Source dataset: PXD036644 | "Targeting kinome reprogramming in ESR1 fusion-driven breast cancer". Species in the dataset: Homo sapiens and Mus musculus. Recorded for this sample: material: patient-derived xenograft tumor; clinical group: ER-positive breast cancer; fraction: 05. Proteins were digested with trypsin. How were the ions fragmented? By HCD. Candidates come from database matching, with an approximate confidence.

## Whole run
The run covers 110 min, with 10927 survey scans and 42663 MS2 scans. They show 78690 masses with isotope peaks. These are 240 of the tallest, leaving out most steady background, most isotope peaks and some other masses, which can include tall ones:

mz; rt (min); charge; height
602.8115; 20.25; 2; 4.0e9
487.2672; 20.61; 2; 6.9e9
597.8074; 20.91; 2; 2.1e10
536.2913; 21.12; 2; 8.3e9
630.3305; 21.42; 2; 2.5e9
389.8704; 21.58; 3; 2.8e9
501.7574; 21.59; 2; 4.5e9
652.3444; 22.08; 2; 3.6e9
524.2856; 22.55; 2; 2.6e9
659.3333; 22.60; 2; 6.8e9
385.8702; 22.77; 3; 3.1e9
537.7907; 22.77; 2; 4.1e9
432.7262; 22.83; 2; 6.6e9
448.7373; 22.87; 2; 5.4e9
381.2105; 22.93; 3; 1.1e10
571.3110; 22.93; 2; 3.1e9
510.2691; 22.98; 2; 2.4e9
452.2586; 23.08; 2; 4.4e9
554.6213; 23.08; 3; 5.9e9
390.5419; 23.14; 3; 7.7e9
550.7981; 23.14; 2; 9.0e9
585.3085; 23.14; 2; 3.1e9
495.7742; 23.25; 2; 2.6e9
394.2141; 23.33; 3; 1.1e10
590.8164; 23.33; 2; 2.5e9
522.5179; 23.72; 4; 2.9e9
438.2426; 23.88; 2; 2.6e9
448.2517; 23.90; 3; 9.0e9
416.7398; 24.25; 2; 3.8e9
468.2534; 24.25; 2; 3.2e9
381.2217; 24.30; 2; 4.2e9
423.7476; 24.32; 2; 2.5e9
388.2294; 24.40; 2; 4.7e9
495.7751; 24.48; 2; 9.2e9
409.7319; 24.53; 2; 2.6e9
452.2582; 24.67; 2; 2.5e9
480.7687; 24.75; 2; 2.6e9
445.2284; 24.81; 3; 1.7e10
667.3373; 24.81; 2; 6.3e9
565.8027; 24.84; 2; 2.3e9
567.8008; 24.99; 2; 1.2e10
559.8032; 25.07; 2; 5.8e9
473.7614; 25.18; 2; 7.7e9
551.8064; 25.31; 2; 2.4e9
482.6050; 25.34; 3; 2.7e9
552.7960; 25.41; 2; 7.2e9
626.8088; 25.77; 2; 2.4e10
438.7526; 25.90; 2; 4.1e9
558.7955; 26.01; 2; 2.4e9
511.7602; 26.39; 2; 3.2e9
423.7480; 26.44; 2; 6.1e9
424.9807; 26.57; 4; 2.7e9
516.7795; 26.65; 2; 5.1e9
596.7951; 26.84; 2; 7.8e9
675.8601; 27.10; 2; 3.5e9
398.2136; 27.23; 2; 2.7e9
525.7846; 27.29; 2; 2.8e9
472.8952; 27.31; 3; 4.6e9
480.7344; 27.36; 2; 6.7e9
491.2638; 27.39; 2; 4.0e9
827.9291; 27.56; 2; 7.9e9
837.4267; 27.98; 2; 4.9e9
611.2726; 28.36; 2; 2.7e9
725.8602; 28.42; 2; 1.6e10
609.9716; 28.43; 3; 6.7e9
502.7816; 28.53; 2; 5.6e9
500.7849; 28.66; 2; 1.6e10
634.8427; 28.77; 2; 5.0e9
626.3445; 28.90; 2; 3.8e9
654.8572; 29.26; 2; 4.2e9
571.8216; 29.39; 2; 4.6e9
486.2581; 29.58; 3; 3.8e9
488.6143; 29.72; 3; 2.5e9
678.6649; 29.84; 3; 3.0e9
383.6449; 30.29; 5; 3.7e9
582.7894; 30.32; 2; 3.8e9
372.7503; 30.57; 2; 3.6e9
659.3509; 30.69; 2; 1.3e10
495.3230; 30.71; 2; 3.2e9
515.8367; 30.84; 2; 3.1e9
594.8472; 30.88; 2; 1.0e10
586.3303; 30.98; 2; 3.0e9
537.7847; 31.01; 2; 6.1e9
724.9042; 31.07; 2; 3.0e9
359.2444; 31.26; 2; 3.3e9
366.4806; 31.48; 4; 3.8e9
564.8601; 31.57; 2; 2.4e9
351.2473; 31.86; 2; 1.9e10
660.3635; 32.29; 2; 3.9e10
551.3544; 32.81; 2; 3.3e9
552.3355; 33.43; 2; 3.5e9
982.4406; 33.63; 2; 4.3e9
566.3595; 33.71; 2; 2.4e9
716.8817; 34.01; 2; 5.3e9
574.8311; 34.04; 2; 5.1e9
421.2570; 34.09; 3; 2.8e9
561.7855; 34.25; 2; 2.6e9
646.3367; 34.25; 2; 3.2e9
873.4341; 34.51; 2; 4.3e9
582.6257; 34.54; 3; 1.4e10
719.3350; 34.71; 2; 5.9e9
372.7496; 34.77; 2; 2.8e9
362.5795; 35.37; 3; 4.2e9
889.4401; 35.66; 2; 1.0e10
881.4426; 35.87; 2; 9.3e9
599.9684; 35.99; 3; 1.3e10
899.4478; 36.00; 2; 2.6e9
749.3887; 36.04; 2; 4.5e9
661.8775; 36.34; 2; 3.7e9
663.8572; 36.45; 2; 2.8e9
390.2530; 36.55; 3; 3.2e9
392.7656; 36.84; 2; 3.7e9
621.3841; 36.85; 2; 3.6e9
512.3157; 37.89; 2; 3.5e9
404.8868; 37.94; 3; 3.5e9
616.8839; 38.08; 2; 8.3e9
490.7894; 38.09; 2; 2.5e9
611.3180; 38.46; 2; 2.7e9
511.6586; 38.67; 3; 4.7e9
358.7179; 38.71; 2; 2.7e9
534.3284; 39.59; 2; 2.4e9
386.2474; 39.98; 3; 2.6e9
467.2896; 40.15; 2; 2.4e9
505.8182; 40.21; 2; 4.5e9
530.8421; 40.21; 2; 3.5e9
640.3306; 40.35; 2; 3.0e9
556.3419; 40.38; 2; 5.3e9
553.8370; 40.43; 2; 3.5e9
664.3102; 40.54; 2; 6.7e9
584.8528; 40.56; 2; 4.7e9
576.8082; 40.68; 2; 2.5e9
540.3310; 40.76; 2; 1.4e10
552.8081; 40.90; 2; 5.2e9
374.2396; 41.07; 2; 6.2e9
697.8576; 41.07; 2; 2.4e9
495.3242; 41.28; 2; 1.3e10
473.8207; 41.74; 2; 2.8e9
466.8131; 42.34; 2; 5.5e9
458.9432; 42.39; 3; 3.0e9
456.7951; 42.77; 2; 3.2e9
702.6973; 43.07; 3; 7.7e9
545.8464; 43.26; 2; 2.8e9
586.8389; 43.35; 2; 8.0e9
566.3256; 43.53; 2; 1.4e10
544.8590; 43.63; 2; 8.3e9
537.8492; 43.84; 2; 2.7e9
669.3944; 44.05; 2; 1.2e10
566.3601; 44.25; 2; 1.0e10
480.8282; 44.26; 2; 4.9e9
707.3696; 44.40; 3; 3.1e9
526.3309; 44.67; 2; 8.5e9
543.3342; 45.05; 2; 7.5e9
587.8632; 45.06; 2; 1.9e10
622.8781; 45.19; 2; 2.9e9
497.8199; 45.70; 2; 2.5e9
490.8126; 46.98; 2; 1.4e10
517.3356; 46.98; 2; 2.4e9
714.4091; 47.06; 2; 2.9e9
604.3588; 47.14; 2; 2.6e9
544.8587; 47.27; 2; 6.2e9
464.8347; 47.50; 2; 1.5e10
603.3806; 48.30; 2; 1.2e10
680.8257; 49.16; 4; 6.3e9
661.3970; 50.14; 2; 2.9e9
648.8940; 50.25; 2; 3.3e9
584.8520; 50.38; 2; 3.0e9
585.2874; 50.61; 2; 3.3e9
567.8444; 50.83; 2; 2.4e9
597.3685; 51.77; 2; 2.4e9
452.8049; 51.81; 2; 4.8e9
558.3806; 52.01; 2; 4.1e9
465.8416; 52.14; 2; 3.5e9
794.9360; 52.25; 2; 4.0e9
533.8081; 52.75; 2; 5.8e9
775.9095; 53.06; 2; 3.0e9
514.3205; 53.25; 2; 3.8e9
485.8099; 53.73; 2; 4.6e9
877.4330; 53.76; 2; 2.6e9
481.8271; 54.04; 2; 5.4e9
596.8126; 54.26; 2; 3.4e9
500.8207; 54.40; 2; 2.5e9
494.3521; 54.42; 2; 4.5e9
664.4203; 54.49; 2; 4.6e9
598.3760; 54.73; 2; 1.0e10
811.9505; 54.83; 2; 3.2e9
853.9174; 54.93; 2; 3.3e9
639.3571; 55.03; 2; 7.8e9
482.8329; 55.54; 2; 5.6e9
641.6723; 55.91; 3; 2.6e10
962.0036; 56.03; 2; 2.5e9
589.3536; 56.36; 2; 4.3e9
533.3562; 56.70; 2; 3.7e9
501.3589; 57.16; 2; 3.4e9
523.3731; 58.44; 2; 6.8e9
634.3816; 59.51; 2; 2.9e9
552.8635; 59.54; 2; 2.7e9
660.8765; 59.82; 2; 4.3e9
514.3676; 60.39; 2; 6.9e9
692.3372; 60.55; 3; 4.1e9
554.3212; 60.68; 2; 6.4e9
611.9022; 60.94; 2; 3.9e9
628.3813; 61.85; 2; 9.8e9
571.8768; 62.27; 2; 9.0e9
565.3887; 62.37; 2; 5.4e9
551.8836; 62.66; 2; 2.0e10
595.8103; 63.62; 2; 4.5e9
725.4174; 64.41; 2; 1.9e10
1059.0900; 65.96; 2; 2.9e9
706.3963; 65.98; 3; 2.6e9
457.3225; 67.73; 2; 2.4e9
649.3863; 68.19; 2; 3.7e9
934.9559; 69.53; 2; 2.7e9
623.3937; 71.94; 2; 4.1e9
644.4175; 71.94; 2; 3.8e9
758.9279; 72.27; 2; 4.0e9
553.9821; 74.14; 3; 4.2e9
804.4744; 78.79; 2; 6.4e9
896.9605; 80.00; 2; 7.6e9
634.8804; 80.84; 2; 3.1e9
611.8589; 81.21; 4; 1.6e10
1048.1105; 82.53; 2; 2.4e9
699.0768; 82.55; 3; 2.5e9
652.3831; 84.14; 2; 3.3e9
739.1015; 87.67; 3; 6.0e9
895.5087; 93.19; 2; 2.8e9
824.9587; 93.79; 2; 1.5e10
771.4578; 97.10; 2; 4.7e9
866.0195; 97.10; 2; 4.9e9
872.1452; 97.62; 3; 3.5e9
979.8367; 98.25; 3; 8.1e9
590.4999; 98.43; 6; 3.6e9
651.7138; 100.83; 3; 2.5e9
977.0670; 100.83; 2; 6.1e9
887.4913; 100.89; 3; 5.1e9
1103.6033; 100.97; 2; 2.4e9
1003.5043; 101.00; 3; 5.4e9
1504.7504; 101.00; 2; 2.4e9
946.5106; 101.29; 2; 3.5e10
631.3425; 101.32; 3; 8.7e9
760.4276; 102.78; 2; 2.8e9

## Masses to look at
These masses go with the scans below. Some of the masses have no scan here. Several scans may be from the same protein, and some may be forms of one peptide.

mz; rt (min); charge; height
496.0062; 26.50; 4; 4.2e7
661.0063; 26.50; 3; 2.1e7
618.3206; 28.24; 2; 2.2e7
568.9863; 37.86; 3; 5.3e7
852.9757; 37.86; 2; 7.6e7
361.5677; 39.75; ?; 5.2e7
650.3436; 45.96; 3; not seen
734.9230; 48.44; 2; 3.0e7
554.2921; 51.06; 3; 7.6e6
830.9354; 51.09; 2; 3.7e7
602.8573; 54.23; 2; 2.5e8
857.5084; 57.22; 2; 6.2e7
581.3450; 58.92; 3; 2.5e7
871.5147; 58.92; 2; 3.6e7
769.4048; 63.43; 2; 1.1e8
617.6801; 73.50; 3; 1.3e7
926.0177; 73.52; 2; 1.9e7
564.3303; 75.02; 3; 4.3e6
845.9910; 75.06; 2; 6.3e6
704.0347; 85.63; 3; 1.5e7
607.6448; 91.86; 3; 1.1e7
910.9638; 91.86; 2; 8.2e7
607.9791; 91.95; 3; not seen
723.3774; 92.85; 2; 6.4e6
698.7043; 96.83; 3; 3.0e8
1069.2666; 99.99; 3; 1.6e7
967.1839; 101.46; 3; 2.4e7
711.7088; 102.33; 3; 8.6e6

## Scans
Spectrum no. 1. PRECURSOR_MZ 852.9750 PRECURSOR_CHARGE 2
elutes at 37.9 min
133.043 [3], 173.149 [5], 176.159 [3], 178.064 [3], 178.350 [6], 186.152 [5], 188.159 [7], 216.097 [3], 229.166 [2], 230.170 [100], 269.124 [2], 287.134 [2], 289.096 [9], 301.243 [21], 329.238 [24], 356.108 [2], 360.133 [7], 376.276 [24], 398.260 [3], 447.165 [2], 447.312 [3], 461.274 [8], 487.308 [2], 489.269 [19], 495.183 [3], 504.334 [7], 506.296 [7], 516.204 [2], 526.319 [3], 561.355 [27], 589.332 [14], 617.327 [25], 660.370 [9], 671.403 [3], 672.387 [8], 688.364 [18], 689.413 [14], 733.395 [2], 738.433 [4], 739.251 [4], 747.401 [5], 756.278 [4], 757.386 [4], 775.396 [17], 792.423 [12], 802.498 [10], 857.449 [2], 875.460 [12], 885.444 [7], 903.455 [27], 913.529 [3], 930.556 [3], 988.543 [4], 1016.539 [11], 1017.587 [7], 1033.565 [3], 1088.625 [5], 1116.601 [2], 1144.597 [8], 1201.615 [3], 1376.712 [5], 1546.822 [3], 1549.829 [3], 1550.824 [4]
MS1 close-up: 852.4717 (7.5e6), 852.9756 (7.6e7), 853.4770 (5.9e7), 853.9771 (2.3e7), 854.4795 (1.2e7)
Possible peptides:
1) (tmt)-VC(cam)QASQLQGQK(tmt) (prob. 99%)
Source protein: A-kinase anchor protein 1, mitochondrial (AKAP1, Q92667)
Ion assignments: 376.276 (y1) | 504.334 (y2) | 561.355 (y3) | 689.413 (y4) | 802.498 (y5) | 930.556 (y6) | 1017.587 (y7) | 1088.625 (y8) | 1376.712 (y10) | 329.238 (b1) | 489.269 (b2) | 617.327 (b3) | 688.364 (b4) | 775.396 (b5) | 903.455 (b6) | 1016.539 (b7) | 1144.597 (b8) | 1201.615 (b9) | 487.308 (y2-17) | 671.403 (y4-18) | 672.387 (y4-17) | 913.529 (y6-17) | 757.386 (b5-18) | 885.444 (b6-18) | 301.243 (a1) | 461.274 (a2) | 589.332 (a3) | 660.370 (a4) | 747.401 (a5) | 875.460 (a6) | 988.543 (a7) | 1116.601 (a8) | 216.097 (internal SQ) | 269.124 (internal QAS-18) | 287.134 (internal QAS) | 289.096 (internal C(cam)Q) | 360.133 (internal C(cam)QA) | 447.165 (internal C(cam)QAS) | 133.043 (imm. C(cam)) | 230.170 (whole tag)

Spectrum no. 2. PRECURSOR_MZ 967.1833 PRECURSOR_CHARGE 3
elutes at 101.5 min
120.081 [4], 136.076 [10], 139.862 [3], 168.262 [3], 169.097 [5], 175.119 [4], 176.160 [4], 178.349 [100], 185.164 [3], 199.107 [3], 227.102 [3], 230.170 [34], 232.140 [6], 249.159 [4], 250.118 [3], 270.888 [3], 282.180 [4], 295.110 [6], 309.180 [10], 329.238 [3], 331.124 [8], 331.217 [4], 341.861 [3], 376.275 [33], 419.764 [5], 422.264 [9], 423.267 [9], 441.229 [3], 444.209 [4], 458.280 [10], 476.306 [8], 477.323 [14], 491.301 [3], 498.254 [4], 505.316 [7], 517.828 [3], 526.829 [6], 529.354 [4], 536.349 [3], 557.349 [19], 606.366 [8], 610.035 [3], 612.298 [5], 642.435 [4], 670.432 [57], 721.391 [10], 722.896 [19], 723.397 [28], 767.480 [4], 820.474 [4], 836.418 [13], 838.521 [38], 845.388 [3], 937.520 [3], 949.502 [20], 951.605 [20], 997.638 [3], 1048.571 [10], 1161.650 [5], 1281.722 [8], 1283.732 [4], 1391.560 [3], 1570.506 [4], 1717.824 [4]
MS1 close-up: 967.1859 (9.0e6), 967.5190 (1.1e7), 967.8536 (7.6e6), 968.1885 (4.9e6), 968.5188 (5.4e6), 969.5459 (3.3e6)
Possible peptides:
1) (tmt)-VEVLPALTDNYMYLVIDDETK(tmt) (prob. 99%)
Source protein: Hydroxyacylglutathione hydrolase, mitochondrial (HAGH, Q16775)
Ion assignments: 376.275 (y1) | 477.323 (y2) | 606.366 (y3) | 721.391 (y4) | 836.418 (y5) | 949.502 (y6) | 1048.571 (y7) | 1161.650 (y8) | 329.238 (b1) | 458.280 (b2) | 557.349 (b3) | 670.432 (b4) | 767.480 (b5) | 838.521 (b6) | 951.605 (b7) | 1281.722 (b10) | 529.354 (a3) | 642.435 (a4) | 169.097 (internal PA) | 282.180 (internal LPA) | 295.110 (internal YM) | 331.124 (internal TDN) | 444.209 (internal LTDN) | 498.254 (internal PALTD) | 612.298 (internal PALTDN) | 136.076 (imm. Y) | 230.170 (whole tag)

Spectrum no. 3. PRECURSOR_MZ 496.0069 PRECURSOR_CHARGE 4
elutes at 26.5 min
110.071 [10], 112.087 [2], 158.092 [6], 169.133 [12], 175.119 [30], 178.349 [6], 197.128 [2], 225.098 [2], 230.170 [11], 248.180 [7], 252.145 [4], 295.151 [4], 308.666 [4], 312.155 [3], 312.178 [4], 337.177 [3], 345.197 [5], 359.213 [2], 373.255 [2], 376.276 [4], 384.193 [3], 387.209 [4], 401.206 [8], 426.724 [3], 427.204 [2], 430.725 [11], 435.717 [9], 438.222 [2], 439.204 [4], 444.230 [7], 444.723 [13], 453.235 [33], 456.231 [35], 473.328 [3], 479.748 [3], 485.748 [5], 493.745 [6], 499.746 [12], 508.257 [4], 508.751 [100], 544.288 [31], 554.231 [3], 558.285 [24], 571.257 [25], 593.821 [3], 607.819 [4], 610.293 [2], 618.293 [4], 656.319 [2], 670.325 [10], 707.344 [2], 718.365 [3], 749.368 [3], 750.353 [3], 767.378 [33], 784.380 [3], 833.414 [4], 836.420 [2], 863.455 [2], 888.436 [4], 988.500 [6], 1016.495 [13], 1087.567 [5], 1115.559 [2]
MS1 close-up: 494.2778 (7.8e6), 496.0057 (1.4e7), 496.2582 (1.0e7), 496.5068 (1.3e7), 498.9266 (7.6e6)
Possible peptides:
1) (tmt)-DRDGQSQVVPVDGSHR (prob. 99%)
Source protein: Tenascin XB (Tnxb, A0A5F8MPH8, Mus musculus)
Ion assignments: 175.119 (y1) | 312.178 (y2) | 456.231 (y4) | 571.257 (y5) | 670.325 (y6) | 767.378 (y7) | 384.193 (y7^2) | 345.197 (b1) | 308.666 (b3^2) | 337.177 (b4^2) | 401.206 (b5^2) | 888.436 (b6) | 444.723 (b6^2) | 1016.495 (b7) | 508.751 (b7^2) | 1115.559 (b8) | 558.285 (b8^2) | 607.819 (b9^2) | 158.092 (y1-17) | 295.151 (y2-17) | 438.222 (y4-18) | 439.204 (y4-17) | 554.231 (y5-17) | 749.368 (y7-18) | 750.353 (y7-17) | 656.319 (b4-17) | 784.380 (b5-17) | 435.717 (b6-18^2) | 499.746 (b7-18^2) | 988.500 (a7) | 1087.567 (a8) | 169.133 (internal VP-28) | 197.128 (internal VP) | 225.098 (internal SH) | 312.155 (internal PVD) | 110.071 (imm. H) | 112.087 (imm. R-17) | 230.170 (whole tag)

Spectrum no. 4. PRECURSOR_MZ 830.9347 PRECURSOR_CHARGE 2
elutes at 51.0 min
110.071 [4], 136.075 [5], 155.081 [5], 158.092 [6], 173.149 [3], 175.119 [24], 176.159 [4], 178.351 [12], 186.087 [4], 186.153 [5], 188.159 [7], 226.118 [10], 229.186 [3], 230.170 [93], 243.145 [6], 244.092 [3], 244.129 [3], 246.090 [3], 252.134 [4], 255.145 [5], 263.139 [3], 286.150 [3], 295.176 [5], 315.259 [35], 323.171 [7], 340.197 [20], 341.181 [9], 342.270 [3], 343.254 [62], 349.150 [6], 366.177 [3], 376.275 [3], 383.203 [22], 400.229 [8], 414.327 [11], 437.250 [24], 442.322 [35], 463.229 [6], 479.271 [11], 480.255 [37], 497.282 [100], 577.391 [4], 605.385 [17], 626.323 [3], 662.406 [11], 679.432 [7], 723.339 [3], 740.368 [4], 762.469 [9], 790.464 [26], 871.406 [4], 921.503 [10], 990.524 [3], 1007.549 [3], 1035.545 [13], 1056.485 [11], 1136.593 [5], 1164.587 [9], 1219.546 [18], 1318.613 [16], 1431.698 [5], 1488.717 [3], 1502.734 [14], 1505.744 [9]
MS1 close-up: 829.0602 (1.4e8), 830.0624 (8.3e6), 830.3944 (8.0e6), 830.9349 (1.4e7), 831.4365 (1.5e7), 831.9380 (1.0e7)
Possible peptides:
1) (tmt)-LVYGQMNEPPGAR (prob. 99%)
Source protein: ATP synthase F(1) complex subunit beta, mitochondrial (ATP5F1B, P06576)
Ion assignments: 175.119 (y1) | 400.229 (y4) | 497.282 (y5) | 626.323 (y6) | 740.368 (y7) | 871.406 (y8) | 1056.485 (y10) | 1219.546 (y11) | 1318.613 (y12) | 343.254 (b1) | 442.322 (b2) | 605.385 (b3) | 662.406 (b4) | 790.464 (b5) | 921.503 (b6) | 1035.545 (b7) | 1164.587 (b8) | 158.092 (y1-17) | 286.150 (y3-17) | 383.203 (y4-17) | 480.255 (y5-17) | 723.339 (y7-17) | 315.259 (a1) | 414.327 (a2) | 577.391 (a3) | 762.469 (a5) | 1007.549 (a7) | 1136.593 (a8) | 155.081 (internal PG) | 186.087 (internal GQ) | 226.118 (internal PGA) | 244.092 (internal NE) | 246.090 (internal MN) | 252.134 (internal PPG) | 263.139 (internal VY) | 323.171 (internal PPGA) | 349.150 (internal YGQ) | 136.075 (imm. Y) | 230.170 (whole tag)

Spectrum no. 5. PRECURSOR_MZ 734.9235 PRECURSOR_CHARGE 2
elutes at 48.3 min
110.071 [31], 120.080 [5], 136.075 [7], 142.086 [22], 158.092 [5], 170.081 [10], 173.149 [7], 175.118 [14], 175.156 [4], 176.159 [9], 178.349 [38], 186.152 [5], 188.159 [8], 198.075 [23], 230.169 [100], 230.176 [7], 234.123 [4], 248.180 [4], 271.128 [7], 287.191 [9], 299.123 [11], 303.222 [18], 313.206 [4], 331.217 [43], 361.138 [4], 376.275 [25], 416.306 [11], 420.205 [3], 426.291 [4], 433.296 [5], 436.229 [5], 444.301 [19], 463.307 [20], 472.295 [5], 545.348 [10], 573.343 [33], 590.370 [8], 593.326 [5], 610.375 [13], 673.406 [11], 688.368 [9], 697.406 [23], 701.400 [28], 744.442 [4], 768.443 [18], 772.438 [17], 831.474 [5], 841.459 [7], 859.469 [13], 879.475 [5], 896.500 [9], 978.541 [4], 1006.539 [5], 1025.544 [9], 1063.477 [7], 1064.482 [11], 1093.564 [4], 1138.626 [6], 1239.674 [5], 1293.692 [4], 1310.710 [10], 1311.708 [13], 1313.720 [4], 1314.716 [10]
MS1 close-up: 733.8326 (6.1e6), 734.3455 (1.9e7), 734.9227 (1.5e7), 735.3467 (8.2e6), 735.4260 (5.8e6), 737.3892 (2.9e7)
Possible peptides:
1) (tmt)-TIEQASFSK(tmt) (prob. 99%)
Source protein: UbiE1 (Tmt1a, Q1XG79, Mus musculus)
Ion assignments: 376.275 (y1) | 463.307 (y2) | 610.375 (y3) | 697.406 (y4) | 768.443 (y5) | 896.500 (y6) | 1025.544 (y7) | 1138.626 (y8) | 331.217 (b1) | 444.301 (b2) | 573.343 (b3) | 701.400 (b4) | 772.438 (b5) | 859.469 (b6) | 1006.539 (b7) | 1093.564 (b8) | 879.475 (y6-17) | 426.291 (b2-18) | 841.459 (b6-18) | 303.222 (a1) | 416.306 (a2) | 545.348 (a3) | 673.406 (a4) | 744.442 (a5) | 831.474 (a6) | 978.541 (a7) | 120.080 (imm. F) | 230.169 (whole tag)

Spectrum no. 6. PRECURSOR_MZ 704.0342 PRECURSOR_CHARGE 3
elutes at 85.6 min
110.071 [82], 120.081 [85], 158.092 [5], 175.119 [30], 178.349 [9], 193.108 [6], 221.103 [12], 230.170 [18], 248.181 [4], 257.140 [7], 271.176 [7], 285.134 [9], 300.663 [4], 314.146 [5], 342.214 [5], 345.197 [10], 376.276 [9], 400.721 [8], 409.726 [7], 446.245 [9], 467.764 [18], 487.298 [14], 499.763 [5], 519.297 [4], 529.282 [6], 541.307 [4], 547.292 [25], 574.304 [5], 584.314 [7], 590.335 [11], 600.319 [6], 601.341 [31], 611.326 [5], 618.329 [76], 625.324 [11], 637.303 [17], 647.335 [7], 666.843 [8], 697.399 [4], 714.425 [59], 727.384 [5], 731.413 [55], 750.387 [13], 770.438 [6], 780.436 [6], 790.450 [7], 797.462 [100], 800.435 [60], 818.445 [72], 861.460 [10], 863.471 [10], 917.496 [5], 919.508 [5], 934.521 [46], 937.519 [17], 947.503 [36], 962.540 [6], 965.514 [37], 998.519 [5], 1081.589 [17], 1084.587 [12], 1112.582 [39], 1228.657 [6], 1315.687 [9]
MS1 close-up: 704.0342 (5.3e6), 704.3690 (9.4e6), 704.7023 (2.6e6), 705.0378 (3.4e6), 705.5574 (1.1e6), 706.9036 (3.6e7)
Possible peptides:
1) (tmt)-DTTALSFFHM(ox)LNGAALR (prob. 99%)
Source protein: Leucine-rich PPR motif-containing protein, mitochondrial (LRPPRC, P42704)
Ion assignments: 175.119 (y1) | 487.298 (y5) | 601.341 (y6) | 714.425 (y7) | 861.460 (y8) | 998.519 (y9) | 499.763 (y9^2) | 345.197 (b1) | 446.245 (b2) | 547.292 (b3) | 618.329 (b4) | 731.413 (b5) | 818.445 (b6) | 965.514 (b7) | 1112.582 (b8) | 625.324 (b9^2) | 158.092 (y1-17) | 271.176 (y2-17) | 342.214 (y3-17) | 584.314 (y6-17) | 697.399 (y7-17) | 797.462 (y8-64) | 934.521 (y9-64) | 467.764 (y9-64^2) | 1081.589 (y10-64) | 1228.657 (y11-64) | 1315.687 (y12-64) | 529.282 (b3-18) | 600.319 (b4-18) | 800.435 (b6-18) | 947.503 (b7-18) | 519.297 (a3) | 590.335 (a4) | 790.450 (a6) | 937.519 (a7) | 1084.587 (a8) | 257.140 (internal FH-28) | 285.134 (internal FH) | 314.146 (internal NGAA) | 110.071 (imm. H) | 120.081 (imm. F) | 230.170 (whole tag)

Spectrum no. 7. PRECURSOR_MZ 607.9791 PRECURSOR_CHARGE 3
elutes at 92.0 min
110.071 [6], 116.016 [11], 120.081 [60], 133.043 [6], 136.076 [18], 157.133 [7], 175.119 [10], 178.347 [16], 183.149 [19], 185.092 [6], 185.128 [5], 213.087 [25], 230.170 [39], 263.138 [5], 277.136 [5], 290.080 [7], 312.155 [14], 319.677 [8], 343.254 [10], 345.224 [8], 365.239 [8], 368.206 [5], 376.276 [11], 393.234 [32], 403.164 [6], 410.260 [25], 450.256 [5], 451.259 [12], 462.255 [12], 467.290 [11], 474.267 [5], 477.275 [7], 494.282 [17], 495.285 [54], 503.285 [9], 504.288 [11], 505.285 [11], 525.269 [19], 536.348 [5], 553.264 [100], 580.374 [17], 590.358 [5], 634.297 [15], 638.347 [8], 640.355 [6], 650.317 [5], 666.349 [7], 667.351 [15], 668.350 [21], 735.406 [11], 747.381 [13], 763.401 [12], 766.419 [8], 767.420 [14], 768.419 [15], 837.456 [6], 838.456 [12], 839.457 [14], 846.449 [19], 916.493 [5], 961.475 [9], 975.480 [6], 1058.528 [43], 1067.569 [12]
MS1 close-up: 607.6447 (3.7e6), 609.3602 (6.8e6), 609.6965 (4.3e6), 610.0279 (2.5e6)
Possible peptides:
1) (tmt)-YC(cam)PIPDVLC(cam)ELGR via the M+1 peak (prob. 99%)
Source protein: Peroxisomal bifunctional enzyme (EHHADH, Q08426)
Ion assignments: 175.119 (y1) | 345.224 (y3) | 474.267 (y4) | 634.297 (y5) | 747.381 (y6) | 846.449 (y7) | 961.475 (y8) | 1058.528 (y9) | 393.234 (b1) | 553.264 (b2) | 650.317 (b3) | 763.401 (b4) | 975.480 (b6) | 365.239 (a1) | 525.269 (a2) | 735.406 (a4) | 312.155 (internal PDV) | 403.164 (internal LC(cam)E) | 133.043 (imm. C(cam)) | 136.076 (imm. Y) | 230.170 (whole tag)

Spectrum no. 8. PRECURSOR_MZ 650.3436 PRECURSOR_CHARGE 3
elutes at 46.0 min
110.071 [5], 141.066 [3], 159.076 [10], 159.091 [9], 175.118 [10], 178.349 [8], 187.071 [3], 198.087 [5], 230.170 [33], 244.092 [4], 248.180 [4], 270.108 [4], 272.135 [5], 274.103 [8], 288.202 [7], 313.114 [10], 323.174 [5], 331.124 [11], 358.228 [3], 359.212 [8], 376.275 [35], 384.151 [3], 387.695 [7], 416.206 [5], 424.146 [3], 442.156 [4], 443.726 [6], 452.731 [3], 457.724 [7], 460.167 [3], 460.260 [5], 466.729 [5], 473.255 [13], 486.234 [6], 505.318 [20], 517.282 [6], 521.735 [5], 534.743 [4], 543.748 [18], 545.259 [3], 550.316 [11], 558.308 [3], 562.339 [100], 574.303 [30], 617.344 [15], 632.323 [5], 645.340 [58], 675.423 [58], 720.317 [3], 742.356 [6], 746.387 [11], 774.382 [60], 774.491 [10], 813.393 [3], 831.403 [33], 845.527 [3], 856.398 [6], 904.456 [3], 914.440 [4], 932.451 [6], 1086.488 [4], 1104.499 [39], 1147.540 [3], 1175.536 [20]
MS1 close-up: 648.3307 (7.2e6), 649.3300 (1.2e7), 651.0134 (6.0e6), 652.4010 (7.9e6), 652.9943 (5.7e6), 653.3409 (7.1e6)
Possible peptides:
1) (tmt)-ETGGAEGTGDAVLGEK(tmt) (prob. 99%)
Source protein: A-kinase anchor protein 1, mitochondrial (AKAP1, Q92667)
Ion assignments: 376.275 (y1) | 505.318 (y2) | 562.339 (y3) | 675.423 (y4) | 774.491 (y5) | 845.527 (y6) | 359.212 (b1) | 460.260 (b2) | 517.282 (b3) | 574.303 (b4) | 645.340 (b5) | 774.382 (b6) | 831.403 (b7) | 932.451 (b8) | 1104.499 (b10) | 1175.536 (b11) | 813.393 (b7-18) | 914.440 (b8-18) | 1086.488 (b10-18) | 617.344 (a5) | 746.387 (a6) | 904.456 (a8) | 1147.540 (a11) | 141.066 (internal TG-18) | 159.076 (internal TG) | 187.071 (internal EG) | 244.092 (internal GDA) | 274.103 (internal TGD) | 331.124 (internal GTGD) | 230.170 (whole tag)

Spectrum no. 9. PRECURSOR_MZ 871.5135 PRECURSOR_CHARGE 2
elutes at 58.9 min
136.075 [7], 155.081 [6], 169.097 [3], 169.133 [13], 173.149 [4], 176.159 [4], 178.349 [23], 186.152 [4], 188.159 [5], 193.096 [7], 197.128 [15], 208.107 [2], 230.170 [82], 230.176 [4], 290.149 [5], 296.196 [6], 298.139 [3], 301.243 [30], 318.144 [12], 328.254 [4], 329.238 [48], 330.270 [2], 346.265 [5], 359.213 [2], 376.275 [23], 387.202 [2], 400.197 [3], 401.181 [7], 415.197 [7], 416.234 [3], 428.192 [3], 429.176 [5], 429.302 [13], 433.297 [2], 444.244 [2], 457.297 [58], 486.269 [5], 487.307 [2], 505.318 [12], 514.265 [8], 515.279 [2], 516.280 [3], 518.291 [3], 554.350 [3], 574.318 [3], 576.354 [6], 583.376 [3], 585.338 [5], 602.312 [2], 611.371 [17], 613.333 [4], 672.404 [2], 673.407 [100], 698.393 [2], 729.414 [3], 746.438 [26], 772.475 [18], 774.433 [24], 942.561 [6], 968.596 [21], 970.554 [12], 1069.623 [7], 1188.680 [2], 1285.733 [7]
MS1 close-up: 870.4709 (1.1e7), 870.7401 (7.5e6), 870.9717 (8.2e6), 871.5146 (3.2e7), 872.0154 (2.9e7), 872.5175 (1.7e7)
Possible peptides:
1) (tmt)-VQPGYPVVPAEK(tmt) (prob. 99%)
Source protein: A-kinase anchor protein 1, mitochondrial (AKAP1, Q92667)
Ion assignments: 376.275 (y1) | 505.318 (y2) | 576.354 (y3) | 673.407 (y4) | 772.475 (y5) | 968.596 (y7) | 1188.680 (y9) | 1285.733 (y10) | 329.238 (b1) | 457.297 (b2) | 554.350 (b3) | 611.371 (b4) | 774.433 (b5) | 970.554 (b7) | 1069.623 (b8) | 487.307 (y2-18) | 698.393 (y11-18^2) | 301.243 (a1) | 429.302 (a2) | 583.376 (a4) | 746.438 (a5) | 942.561 (a7) | 155.081 (internal PG) | 169.097 (internal PA) | 169.133 (internal PV-28) | 197.128 (internal PV) | 296.196 (internal PVV) | 298.139 (internal PAE) | 318.144 (internal PGY) | 415.197 (internal PGYP) | 514.265 (internal PGYPV) | 613.333 (internal PGYPVV) | 136.075 (imm. Y) | 230.170 (whole tag)

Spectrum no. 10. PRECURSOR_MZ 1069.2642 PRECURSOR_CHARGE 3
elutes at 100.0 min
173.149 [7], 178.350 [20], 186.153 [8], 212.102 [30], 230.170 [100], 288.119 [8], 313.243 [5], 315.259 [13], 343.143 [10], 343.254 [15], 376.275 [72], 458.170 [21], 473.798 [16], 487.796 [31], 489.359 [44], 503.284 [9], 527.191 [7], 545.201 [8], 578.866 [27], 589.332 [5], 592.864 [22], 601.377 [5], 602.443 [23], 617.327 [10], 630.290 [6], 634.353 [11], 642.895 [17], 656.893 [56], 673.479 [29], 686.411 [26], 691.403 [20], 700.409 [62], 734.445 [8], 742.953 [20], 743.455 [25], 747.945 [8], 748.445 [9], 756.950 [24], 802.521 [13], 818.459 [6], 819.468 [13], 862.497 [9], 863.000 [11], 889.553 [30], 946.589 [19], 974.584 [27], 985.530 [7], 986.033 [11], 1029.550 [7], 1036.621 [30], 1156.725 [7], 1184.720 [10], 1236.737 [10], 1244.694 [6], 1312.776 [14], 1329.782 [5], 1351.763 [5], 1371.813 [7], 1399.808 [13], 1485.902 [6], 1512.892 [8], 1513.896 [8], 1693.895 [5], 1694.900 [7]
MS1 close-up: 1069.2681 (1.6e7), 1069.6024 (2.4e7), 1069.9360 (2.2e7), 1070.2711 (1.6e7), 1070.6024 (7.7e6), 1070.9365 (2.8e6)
Possible peptides:
1) (tmt)-LC(cam)NK(tmt)PIQSLPNMDSIFSEALLK(tmt) (prob. 99%)
Source protein: Peroxisomal bifunctional enzyme (EHHADH, Q08426)
Ion assignments: 376.275 (y1) | 489.359 (y2) | 602.443 (y3) | 673.479 (y4) | 802.521 (y5) | 889.553 (y6) | 1036.621 (y7) | 1236.737 (y9) | 1351.763 (y10) | 1693.895 (y13) | 343.254 (b1) | 503.284 (b2) | 617.327 (b3) | 974.584 (b4) | 487.796 (b4^2) | 1184.720 (b6) | 592.864 (b6^2) | 1312.776 (b7) | 656.893 (b7^2) | 1399.808 (b8) | 700.409 (b8^2) | 1512.892 (b9) | 756.950 (b9^2) | 862.497 (b11^2) | 985.530 (b13^2) | 691.403 (b8-18^2) | 747.945 (b9-18^2) | 315.259 (a1) | 589.332 (a3) | 946.589 (a4) | 1156.725 (a6) | 1371.813 (a8) | 212.102 (internal PN) | 288.119 (internal SEA) | 343.143 (internal PNM) | 458.170 (internal PNMD) | 545.201 (internal PNMDS) | 230.170 (whole tag) | 748.445 (b9-18^2+i) | 863.000 (b11^2+i) | 986.033 (b13^2+i) | 1513.896 (b9+i) | 1694.900 (y13+i)

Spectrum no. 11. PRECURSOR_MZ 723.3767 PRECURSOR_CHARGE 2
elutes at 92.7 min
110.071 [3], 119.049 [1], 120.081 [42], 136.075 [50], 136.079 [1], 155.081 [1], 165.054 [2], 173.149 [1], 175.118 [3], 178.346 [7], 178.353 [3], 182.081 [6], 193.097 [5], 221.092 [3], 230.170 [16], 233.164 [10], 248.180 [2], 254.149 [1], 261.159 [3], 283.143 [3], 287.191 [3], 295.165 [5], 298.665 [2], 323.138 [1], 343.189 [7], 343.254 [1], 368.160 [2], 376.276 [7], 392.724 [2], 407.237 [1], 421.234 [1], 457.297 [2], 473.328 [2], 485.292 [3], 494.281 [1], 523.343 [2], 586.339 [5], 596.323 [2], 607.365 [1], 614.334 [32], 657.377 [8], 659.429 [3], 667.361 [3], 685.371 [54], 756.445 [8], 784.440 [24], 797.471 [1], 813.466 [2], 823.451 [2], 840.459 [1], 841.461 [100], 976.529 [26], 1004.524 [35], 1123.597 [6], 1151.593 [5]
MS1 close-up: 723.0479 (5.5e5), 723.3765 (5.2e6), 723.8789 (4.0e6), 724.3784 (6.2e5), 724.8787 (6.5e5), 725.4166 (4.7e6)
Possible peptides:
1) (tmt)-GPTEAVGYFLY (prob. 99%)
Source protein: Leucine-rich PPR motif-containing protein, mitochondrial (LRPPRC, P42704)
Ion assignments: 182.081 (y1) | 295.165 (y2) | 287.191 (b1) | 485.292 (b3) | 614.334 (b4) | 685.371 (b5) | 784.440 (b6) | 841.461 (b7) | 1004.524 (b8) | 1151.593 (b9) | 596.323 (b4-18) | 667.361 (b5-18) | 823.451 (b7-18) | 457.297 (a3) | 586.339 (a4) | 657.377 (a5) | 756.445 (a6) | 813.466 (a7) | 976.529 (a8) | 1123.597 (a9) | 193.097 (internal GY-28) | 221.092 (internal GY) | 233.164 (internal FL-28) | 261.159 (internal FL) | 368.160 (internal GYF) | 120.081 (imm. F) | 136.075 (imm. Y) | 230.170 (whole tag)

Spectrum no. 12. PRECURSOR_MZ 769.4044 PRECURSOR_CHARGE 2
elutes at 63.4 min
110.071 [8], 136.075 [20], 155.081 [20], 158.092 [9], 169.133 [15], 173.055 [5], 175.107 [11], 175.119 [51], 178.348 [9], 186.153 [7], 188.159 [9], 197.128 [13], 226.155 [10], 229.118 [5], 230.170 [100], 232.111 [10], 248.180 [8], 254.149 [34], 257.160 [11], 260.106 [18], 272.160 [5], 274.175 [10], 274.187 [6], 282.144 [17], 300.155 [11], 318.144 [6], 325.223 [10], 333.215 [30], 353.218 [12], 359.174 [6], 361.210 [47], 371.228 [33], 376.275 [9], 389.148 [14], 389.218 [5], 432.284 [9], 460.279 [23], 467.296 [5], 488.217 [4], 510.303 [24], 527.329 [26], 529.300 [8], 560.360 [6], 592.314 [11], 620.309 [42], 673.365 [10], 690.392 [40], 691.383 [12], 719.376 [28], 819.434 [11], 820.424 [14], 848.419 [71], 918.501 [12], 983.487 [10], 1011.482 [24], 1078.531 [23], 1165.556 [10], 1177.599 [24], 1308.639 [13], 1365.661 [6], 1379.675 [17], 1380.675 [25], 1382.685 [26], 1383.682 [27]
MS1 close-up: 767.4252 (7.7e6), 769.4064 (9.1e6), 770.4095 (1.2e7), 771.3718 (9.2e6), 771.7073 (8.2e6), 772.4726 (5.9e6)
Possible peptides:
1) (tmt)-MVC(cam)VEYPGVVR (prob. 99%)
Source protein: General transcription factor 3C polypeptide 5 (GTF3C5, Q9Y5Q8)
Ion assignments: 175.119 (y1) | 274.187 (y2) | 527.329 (y5) | 690.392 (y6) | 819.434 (y7) | 918.501 (y8) | 1078.531 (y9) | 1177.599 (y10) | 361.210 (b1) | 460.279 (b2) | 620.309 (b3) | 719.376 (b4) | 848.419 (b5) | 1011.482 (b6) | 1165.556 (b8) | 158.092 (y1-17) | 257.160 (y2-17) | 510.303 (y5-17) | 673.365 (y6-17) | 333.215 (a1) | 432.284 (a2) | 592.314 (a3) | 691.383 (a4) | 820.424 (a5) | 983.487 (a6) | 155.081 (internal PG) | 229.118 (internal VE) | 232.111 (internal VC(cam)-28) | 254.149 (internal PGV) | 260.106 (internal VC(cam)) | 318.144 (internal YPG) | 353.218 (internal PGVV) | 359.174 (internal VC(cam)V) | 389.148 (internal C(cam)VE) | 488.217 (internal VC(cam)VE) | 136.075 (imm. Y) | 230.170 (whole tag)

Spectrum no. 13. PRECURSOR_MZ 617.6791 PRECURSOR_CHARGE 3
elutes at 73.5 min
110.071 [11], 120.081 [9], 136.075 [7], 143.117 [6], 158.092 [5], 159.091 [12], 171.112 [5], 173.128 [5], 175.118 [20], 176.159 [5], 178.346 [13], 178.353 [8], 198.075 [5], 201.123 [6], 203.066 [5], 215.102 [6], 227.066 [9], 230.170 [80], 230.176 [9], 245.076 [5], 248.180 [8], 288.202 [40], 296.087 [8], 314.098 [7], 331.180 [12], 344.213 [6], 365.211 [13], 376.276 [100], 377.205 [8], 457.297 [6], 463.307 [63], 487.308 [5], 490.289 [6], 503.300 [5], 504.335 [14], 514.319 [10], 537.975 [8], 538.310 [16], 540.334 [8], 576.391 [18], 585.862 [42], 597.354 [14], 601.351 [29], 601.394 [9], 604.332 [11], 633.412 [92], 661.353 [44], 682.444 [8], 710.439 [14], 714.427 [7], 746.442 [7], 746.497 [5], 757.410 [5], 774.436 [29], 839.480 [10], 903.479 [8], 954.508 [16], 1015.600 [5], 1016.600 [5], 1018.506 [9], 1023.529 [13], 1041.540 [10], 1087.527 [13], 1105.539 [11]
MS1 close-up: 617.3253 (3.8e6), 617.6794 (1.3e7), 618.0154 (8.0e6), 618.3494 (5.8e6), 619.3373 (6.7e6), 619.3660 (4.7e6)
Possible peptides:
1) (tmt)-M(ox)LNGLEDSIGLSK(tmt) (prob. 99%)
Source protein: Leucine-rich PPR motif-containing protein, mitochondrial (LRPPRC, P42704)
Ion assignments: 376.276 (y1) | 463.307 (y2) | 576.391 (y3) | 633.412 (y4) | 746.497 (y5) | 377.205 (b1) | 490.289 (b2) | 604.332 (b3) | 661.353 (b4) | 774.436 (b5) | 903.479 (b6) | 1018.506 (b7) | 1105.539 (b8) | 540.334 (b3-64) | 597.354 (b4-64) | 710.439 (b5-64) | 757.410 (b5-17) | 839.480 (b6-64) | 954.508 (b7-64) | 1041.540 (b8-64) | 1087.527 (b8-18) | 746.442 (a5) | 143.117 (internal GL-28) | 171.112 (internal GL) | 173.128 (internal SI-28) | 201.123 (internal SI) | 203.066 (internal DS) | 227.066 (internal ED-18) | 245.076 (internal ED) | 230.170 (whole tag)

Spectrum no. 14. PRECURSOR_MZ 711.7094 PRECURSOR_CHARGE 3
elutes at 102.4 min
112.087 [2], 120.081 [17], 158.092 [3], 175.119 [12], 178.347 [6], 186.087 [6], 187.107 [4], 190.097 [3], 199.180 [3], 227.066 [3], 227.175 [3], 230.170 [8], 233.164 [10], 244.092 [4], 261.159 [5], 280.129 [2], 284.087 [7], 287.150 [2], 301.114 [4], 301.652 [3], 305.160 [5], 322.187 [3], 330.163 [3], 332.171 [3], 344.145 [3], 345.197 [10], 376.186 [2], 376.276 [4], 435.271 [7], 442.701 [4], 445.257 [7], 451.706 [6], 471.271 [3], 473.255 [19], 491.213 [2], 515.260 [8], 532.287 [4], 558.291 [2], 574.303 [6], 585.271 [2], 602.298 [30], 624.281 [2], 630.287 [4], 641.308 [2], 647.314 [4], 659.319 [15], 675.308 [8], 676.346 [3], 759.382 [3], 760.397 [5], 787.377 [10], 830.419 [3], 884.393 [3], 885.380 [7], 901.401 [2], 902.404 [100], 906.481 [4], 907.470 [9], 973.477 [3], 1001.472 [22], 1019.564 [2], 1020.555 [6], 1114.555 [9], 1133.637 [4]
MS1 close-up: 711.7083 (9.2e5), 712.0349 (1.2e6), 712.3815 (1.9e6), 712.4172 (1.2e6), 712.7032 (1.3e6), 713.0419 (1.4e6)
Possible peptides:
1) (tmt)-DQEGQDVLLFID(-h2o)NIFR (prob. 35%)
Source protein: ATP synthase F(1) complex subunit beta, mitochondrial (ATP5F1B, P06576), if the peptide is right
Ion assignments: 175.119 (y1) | 322.187 (y2) | 435.271 (y3) | 906.481 (y7) | 1019.564 (y8) | 345.197 (b1) | 473.255 (b2) | 602.298 (b3) | 659.319 (b4) | 787.377 (b5) | 902.404 (b6) | 1001.472 (b7) | 1114.555 (b8) | 158.092 (y1-17) | 305.160 (y2-17) | 532.287 (y4-17) | 585.271 (b3-17) | 641.308 (b4-18) | 884.393 (b6-18) | 885.380 (b6-17) | 445.257 (a2) | 574.303 (a3) | 759.382 (a5) | 973.477 (a7) | 186.087 (internal GQ) | 199.180 (internal LL-28) | 227.175 (internal LL) | 233.164 (internal LF-28) | 244.092 (internal QD) | 261.159 (internal LF) | 301.114 (internal GQD) | 112.087 (imm. R-17) | 120.081 (imm. F) | 230.170 (whole tag)

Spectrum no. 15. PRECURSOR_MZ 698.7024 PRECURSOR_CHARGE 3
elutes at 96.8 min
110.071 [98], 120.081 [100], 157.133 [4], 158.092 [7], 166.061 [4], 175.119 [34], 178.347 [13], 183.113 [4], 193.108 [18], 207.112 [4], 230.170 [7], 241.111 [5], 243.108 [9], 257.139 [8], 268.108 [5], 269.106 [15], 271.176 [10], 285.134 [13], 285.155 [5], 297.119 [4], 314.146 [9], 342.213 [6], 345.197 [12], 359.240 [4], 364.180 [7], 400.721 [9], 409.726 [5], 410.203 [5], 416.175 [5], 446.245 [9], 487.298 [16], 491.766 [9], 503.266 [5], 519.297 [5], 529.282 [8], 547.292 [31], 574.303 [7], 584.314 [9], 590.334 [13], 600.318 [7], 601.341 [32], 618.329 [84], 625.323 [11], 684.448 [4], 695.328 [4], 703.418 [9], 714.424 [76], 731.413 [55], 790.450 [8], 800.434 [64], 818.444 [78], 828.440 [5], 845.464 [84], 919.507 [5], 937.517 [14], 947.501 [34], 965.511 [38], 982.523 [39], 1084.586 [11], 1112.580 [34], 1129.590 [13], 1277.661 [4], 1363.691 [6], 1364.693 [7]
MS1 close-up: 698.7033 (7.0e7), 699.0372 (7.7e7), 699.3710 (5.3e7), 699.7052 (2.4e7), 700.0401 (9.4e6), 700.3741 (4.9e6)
Compared with scan 6, this peptide measures about 16.00 Da lighter. Shared peaks include that scan's b6, b7, b8, b9^2, y1, y5, y6 and y7. Shifted by that mass, divided by the ion's charge: scan 6's y8 to 845.464, y9 to 982.523, y9^2 to 491.766.
Possible peptides:
1) (tmt)-DTTALSFFHMLNGAALR (prob. 99%)
Source protein: Leucine-rich PPR motif-containing protein, mitochondrial (LRPPRC, P42704)
Ion assignments: 175.119 (y1) | 359.240 (y3) | 487.298 (y5) | 601.341 (y6) | 714.424 (y7) | 845.464 (y8) | 982.523 (y9) | 491.766 (y9^2) | 1129.590 (y10) | 1363.691 (y12) | 345.197 (b1) | 446.245 (b2) | 547.292 (b3) | 618.329 (b4) | 731.413 (b5) | 818.444 (b6) | 965.511 (b7) | 1112.580 (b8) | 625.323 (b9^2) | 158.092 (y1-17) | 271.176 (y2-17) | 342.213 (y3-17) | 584.314 (y6-17) | 828.440 (y8-17) | 529.282 (b3-18) | 600.318 (b4-18) | 800.434 (b6-18) | 947.501 (b7-18) | 519.297 (a3) | 590.334 (a4) | 703.418 (a5) | 790.450 (a6) | 937.517 (a7) | 1084.586 (a8) | 241.111 (internal HM-28) | 243.108 (internal NGA) | 257.139 (internal FH-28) | 269.106 (internal HM) | 285.134 (internal FH) | 285.155 (internal LNG) | 314.146 (internal NGAA) | 416.175 (internal FHM) | 110.071 (imm. H) | 120.081 (imm. F) | 230.170 (whole tag) | 1364.693 (y12+i)

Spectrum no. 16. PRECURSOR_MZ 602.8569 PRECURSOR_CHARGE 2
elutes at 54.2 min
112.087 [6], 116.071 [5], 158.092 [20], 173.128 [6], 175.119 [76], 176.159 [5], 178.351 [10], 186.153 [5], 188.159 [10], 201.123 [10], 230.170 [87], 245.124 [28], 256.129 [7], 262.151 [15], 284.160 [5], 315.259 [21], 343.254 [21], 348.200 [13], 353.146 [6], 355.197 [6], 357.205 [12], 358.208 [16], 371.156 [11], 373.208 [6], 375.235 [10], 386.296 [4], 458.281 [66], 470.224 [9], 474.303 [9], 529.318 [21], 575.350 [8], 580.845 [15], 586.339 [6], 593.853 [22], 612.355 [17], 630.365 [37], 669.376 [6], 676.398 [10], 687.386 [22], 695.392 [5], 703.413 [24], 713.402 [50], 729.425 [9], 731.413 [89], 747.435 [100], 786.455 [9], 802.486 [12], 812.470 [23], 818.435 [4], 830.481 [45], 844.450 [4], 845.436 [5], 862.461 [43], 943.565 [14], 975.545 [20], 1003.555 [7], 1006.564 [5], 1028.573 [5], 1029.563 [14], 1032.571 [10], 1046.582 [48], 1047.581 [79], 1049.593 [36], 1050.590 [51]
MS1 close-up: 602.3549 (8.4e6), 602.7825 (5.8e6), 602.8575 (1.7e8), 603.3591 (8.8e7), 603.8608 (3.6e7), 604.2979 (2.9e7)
Possible peptides:
1) (tmt)-LDATTVLSR (prob. 99%)
Source protein: ATP synthase F(1) complex subunit beta, mitochondrial (ATP5F1B, P06576)
Ion assignments: 175.119 (y1) | 262.151 (y2) | 375.235 (y3) | 474.303 (y4) | 575.350 (y5) | 676.398 (y6) | 747.435 (y7) | 862.461 (y8) | 343.254 (b1) | 458.281 (b2) | 529.318 (b3) | 630.365 (b4) | 731.413 (b5) | 830.481 (b6) | 943.565 (b7) | 158.092 (y1-17) | 245.124 (y2-17) | 358.208 (y3-17) | 729.425 (y7-18) | 844.450 (y8-18) | 845.436 (y8-17) | 612.355 (b4-18) | 713.402 (b5-18) | 812.470 (b6-18) | 315.259 (a1) | 703.413 (a5) | 802.486 (a6) | 593.853 (precursor-18^2) | 173.128 (internal TV-28) | 201.123 (internal TV) | 373.208 (internal ATTV) | 112.087 (imm. R-17) | 230.170 (whole tag)

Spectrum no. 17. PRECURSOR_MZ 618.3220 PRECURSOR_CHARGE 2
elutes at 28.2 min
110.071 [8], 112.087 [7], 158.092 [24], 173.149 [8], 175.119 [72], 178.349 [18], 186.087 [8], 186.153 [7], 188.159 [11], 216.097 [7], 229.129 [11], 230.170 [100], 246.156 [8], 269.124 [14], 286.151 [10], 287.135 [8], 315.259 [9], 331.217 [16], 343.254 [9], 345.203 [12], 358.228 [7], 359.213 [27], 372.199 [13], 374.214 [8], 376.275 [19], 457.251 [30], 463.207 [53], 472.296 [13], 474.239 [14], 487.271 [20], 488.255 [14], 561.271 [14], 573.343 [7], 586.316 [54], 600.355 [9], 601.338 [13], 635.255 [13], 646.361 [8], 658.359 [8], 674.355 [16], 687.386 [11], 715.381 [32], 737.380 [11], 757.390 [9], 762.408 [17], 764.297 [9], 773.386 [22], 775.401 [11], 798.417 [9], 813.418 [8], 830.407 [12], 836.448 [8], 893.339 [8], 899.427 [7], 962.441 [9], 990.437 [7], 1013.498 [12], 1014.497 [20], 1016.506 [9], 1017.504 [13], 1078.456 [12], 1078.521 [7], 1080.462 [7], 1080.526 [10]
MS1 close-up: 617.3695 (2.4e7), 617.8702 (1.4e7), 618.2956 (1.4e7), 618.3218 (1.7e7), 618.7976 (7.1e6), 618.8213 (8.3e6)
Possible peptides:
1) (tmt)-EDSLTASQR (prob. 99%)
Source protein: Small EDRK-rich factor 1 (SERF1A, O75920) (or a close relative)
Ion assignments: 175.119 (y1) | 762.408 (y7) | 359.213 (b1) | 474.239 (b2) | 561.271 (b3) | 674.355 (b4) | 775.401 (b5) | 158.092 (y1-17) | 286.151 (y2-17) | 372.199 (y3-18) | 757.390 (b5-18) | 331.217 (a1) | 646.361 (a4) | 269.124 (internal ASQ-18) | 287.135 (internal ASQ) | 112.087 (imm. R-17) | 230.170 (whole tag)

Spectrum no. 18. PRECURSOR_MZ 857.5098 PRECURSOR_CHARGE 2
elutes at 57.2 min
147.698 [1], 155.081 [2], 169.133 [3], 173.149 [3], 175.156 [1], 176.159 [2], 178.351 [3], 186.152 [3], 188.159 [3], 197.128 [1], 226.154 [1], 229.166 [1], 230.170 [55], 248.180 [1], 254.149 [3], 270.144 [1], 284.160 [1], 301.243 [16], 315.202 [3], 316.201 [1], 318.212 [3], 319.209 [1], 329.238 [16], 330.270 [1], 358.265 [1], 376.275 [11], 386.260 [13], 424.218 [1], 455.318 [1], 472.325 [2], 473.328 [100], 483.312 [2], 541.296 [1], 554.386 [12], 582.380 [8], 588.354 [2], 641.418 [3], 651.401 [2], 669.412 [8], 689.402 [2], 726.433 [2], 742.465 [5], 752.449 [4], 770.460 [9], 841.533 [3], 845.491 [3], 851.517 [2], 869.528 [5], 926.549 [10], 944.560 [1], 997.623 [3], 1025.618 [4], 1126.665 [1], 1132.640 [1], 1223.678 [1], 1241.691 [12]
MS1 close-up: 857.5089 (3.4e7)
Possible peptides:
1) (tmt)-VGPVSTVGVTDPK(tmt) (prob. 99%)
Source protein: Tenascin XB (Tnxb, A0A5F8MPH8, Mus musculus)
Ion assignments: 376.275 (y1) | 473.328 (y2) | 588.354 (y3) | 689.402 (y4) | 845.491 (y6) | 944.560 (y7) | 1132.640 (y9) | 329.238 (b1) | 386.260 (b2) | 483.312 (b3) | 582.380 (b4) | 669.412 (b5) | 770.460 (b6) | 869.528 (b7) | 926.549 (b8) | 1025.618 (b9) | 1126.665 (b10) | 1241.691 (b11) | 651.401 (b5-18) | 752.449 (b6-18) | 851.517 (b7-18) | 1223.678 (b11-18) | 301.243 (a1) | 358.265 (a2) | 455.318 (a3) | 554.386 (a4) | 641.418 (a5) | 742.465 (a6) | 841.533 (a7) | 997.623 (a9) | 155.081 (internal GP) | 169.133 (internal PV-28) | 197.128 (internal PV) | 254.149 (internal GPV) | 284.160 (internal PVS) | 541.296 (internal PVSTVG) | 230.170 (whole tag)

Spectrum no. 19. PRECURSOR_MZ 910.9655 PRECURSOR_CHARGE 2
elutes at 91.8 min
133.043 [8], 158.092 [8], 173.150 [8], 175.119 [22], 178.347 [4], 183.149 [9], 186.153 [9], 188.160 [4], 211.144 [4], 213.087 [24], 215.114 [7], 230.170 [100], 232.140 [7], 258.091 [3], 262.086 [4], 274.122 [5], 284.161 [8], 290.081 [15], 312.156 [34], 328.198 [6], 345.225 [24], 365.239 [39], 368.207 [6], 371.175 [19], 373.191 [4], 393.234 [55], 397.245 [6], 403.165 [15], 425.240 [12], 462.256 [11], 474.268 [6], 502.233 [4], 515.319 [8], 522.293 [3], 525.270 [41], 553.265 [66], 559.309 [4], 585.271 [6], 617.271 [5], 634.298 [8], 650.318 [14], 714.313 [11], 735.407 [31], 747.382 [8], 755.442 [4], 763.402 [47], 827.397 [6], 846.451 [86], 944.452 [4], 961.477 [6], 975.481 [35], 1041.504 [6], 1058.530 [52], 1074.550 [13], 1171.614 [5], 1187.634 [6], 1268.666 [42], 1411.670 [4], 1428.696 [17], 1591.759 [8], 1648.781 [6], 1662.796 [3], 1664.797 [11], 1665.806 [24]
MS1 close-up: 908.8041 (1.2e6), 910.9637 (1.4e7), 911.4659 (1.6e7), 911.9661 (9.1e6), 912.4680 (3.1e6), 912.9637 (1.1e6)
Possible peptides:
1) (tmt)-YC(cam)PIPDVLC(cam)ELGR (prob. 99%)
Source protein: Peroxisomal bifunctional enzyme (EHHADH, Q08426)
Ion assignments: 175.119 (y1) | 232.140 (y2) | 345.225 (y3) | 474.268 (y4) | 634.298 (y5) | 747.382 (y6) | 846.451 (y7) | 961.477 (y8) | 1058.530 (y9) | 1171.614 (y10) | 1268.666 (y11) | 1428.696 (y12) | 393.234 (b1) | 553.265 (b2) | 650.318 (b3) | 763.402 (b4) | 975.481 (b6) | 1074.550 (b7) | 1187.634 (b8) | 158.092 (y1-17) | 215.114 (y2-17) | 328.198 (y3-17) | 617.271 (y5-17) | 944.452 (y8-17) | 1041.504 (y9-17) | 1411.670 (y12-17) | 365.239 (a1) | 525.270 (a2) | 735.407 (a4) | 183.149 (internal PI-28) | 211.144 (internal PI) | 213.087 (internal PD) | 258.091 (internal C(cam)P) | 262.086 (internal C(cam)E-28) | 274.122 (internal LC(cam)) | 290.081 (internal C(cam)E) | 312.156 (internal PDV) | 371.175 (internal C(cam)PI) | 373.191 (internal VLC(cam)) | 403.165 (internal LC(cam)E) | 425.240 (internal IPDV) | 502.233 (internal VLC(cam)E) | 522.293 (internal PIPDV) | 585.271 (internal PDVLC(cam)) | 714.313 (internal PDVLC(cam)E) | 133.043 (imm. C(cam)) | 230.170 (whole tag)

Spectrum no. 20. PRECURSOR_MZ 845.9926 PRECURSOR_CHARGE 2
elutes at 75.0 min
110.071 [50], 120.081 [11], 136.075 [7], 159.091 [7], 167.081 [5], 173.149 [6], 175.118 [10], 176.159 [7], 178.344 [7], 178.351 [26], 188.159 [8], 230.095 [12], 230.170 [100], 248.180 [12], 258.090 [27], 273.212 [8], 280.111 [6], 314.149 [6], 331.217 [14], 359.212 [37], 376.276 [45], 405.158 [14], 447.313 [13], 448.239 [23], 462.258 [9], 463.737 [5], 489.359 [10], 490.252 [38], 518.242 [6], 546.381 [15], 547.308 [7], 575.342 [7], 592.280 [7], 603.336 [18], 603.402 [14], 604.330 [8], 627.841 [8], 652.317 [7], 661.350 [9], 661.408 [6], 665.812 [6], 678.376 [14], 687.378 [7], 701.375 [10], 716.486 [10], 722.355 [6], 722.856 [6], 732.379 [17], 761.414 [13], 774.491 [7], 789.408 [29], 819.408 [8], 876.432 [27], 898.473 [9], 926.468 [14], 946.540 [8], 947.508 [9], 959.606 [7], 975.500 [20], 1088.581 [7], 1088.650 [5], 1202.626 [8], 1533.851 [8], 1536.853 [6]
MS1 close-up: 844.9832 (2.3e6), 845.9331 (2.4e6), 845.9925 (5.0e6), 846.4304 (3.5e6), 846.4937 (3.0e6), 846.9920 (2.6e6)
Possible peptides:
1) (tmt)-EMIESGVINLK(tmt) (prob. 99%)
Source protein: ATP synthase F(1) complex subunit beta, mitochondrial (ATP5F1B, P06576)
Ion assignments: 376.276 (y1) | 489.359 (y2) | 603.402 (y3) | 716.486 (y4) | 959.606 (y7) | 1088.650 (y8) | 359.212 (b1) | 490.252 (b2) | 603.336 (b3) | 732.379 (b4) | 819.408 (b5) | 876.432 (b6) | 975.500 (b7) | 1088.581 (b8) | 1202.626 (b9) | 331.217 (a1) | 462.258 (a2) | 575.342 (a3) | 947.508 (a7) | 230.170 (whole tag)

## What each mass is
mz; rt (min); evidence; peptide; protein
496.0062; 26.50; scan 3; (tmt)-DRDGQSQVVPVDGSHR; Tnxb
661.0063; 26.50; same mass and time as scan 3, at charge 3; (tmt)-DRDGQSQVVPVDGSHR; Tnxb
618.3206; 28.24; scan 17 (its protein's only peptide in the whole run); (tmt)-EDSLTASQR; SERF1A (or a close relative) (rests on one peptide)
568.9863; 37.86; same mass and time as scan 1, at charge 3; (tmt)-VC(cam)QASQLQGQK(tmt); AKAP1
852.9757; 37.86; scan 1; (tmt)-VC(cam)QASQLQGQK(tmt); AKAP1
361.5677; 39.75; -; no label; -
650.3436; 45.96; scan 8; (tmt)-ETGGAEGTGDAVLGEK(tmt); AKAP1
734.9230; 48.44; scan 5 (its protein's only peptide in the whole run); (tmt)-TIEQASFSK(tmt); Tmt1a (rests on one peptide)
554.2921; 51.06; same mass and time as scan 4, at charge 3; (tmt)-LVYGQMNEPPGAR; ATP5F1B
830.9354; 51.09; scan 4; (tmt)-LVYGQMNEPPGAR; ATP5F1B
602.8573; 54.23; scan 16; (tmt)-LDATTVLSR; ATP5F1B
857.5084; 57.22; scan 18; (tmt)-VGPVSTVGVTDPK(tmt); Tnxb
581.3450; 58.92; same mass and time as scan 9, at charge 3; (tmt)-VQPGYPVVPAEK(tmt); AKAP1
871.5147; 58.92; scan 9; (tmt)-VQPGYPVVPAEK(tmt); AKAP1
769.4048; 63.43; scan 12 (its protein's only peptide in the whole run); (tmt)-MVC(cam)VEYPGVVR; GTF3C5 (rests on one peptide)
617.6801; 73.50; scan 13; (tmt)-M(ox)LNGLEDSIGLSK(tmt); LRPPRC
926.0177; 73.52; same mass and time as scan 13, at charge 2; (tmt)-M(ox)LNGLEDSIGLSK(tmt); LRPPRC
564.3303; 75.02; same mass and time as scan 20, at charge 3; (tmt)-EMIESGVINLK(tmt); ATP5F1B
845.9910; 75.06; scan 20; (tmt)-EMIESGVINLK(tmt); ATP5F1B
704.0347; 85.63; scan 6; (tmt)-DTTALSFFHM(ox)LNGAALR; LRPPRC
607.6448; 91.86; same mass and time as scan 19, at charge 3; (tmt)-YC(cam)PIPDVLC(cam)ELGR; EHHADH
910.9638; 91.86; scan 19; (tmt)-YC(cam)PIPDVLC(cam)ELGR; EHHADH
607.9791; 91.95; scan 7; (tmt)-YC(cam)PIPDVLC(cam)ELGR via the M+1 peak; EHHADH
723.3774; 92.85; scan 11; (tmt)-GPTEAVGYFLY; LRPPRC
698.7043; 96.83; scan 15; (tmt)-DTTALSFFHMLNGAALR; LRPPRC
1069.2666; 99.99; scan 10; (tmt)-LC(cam)NK(tmt)PIQSLPNMDSIFSEALLK(tmt); EHHADH
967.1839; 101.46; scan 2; (tmt)-VEVLPALTDNYMYLVIDDETK(tmt); HAGH
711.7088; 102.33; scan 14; (tmt)-DQEGQDVLLFID(-h2o)NIFR (only a guess); ATP5F1B, if the peptide is right

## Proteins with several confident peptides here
- Scans 1, 8 and 9: 3 peptides of A-kinase anchor protein 1, mitochondrial (AKAP1, Q92667). These scans cover residues 178-189, 198-213 and 375-385 of its 903 residues.
- Scans 3 and 18: 2 peptides of Tenascin XB (Tnxb, A0A5F8MPH8, Mus musculus). These scans cover residues 2129-2144 and 2494-2506 of its 4356 residues.
- Scans 4, 16 and 20: 3 peptides of ATP synthase F(1) complex subunit beta, mitochondrial (ATP5F1B, P06576). These scans cover residues 249-259, 267-279 and 379-387 of its 529 residues. Scan 14 may belong here too.
- Scans 6, 11, 13 and 15: 3 peptides of Leucine-rich PPR motif-containing protein, mitochondrial (LRPPRC, P42704). These scans cover residues 576-586, 783-799 and 1164-1176 of its 1394 residues.
- Scans 7, 10 and 19: 2 peptides of Peroxisomal bifunctional enzyme (EHHADH, Q08426). These scans cover residues 198-219 and 558-570 of its 723 residues.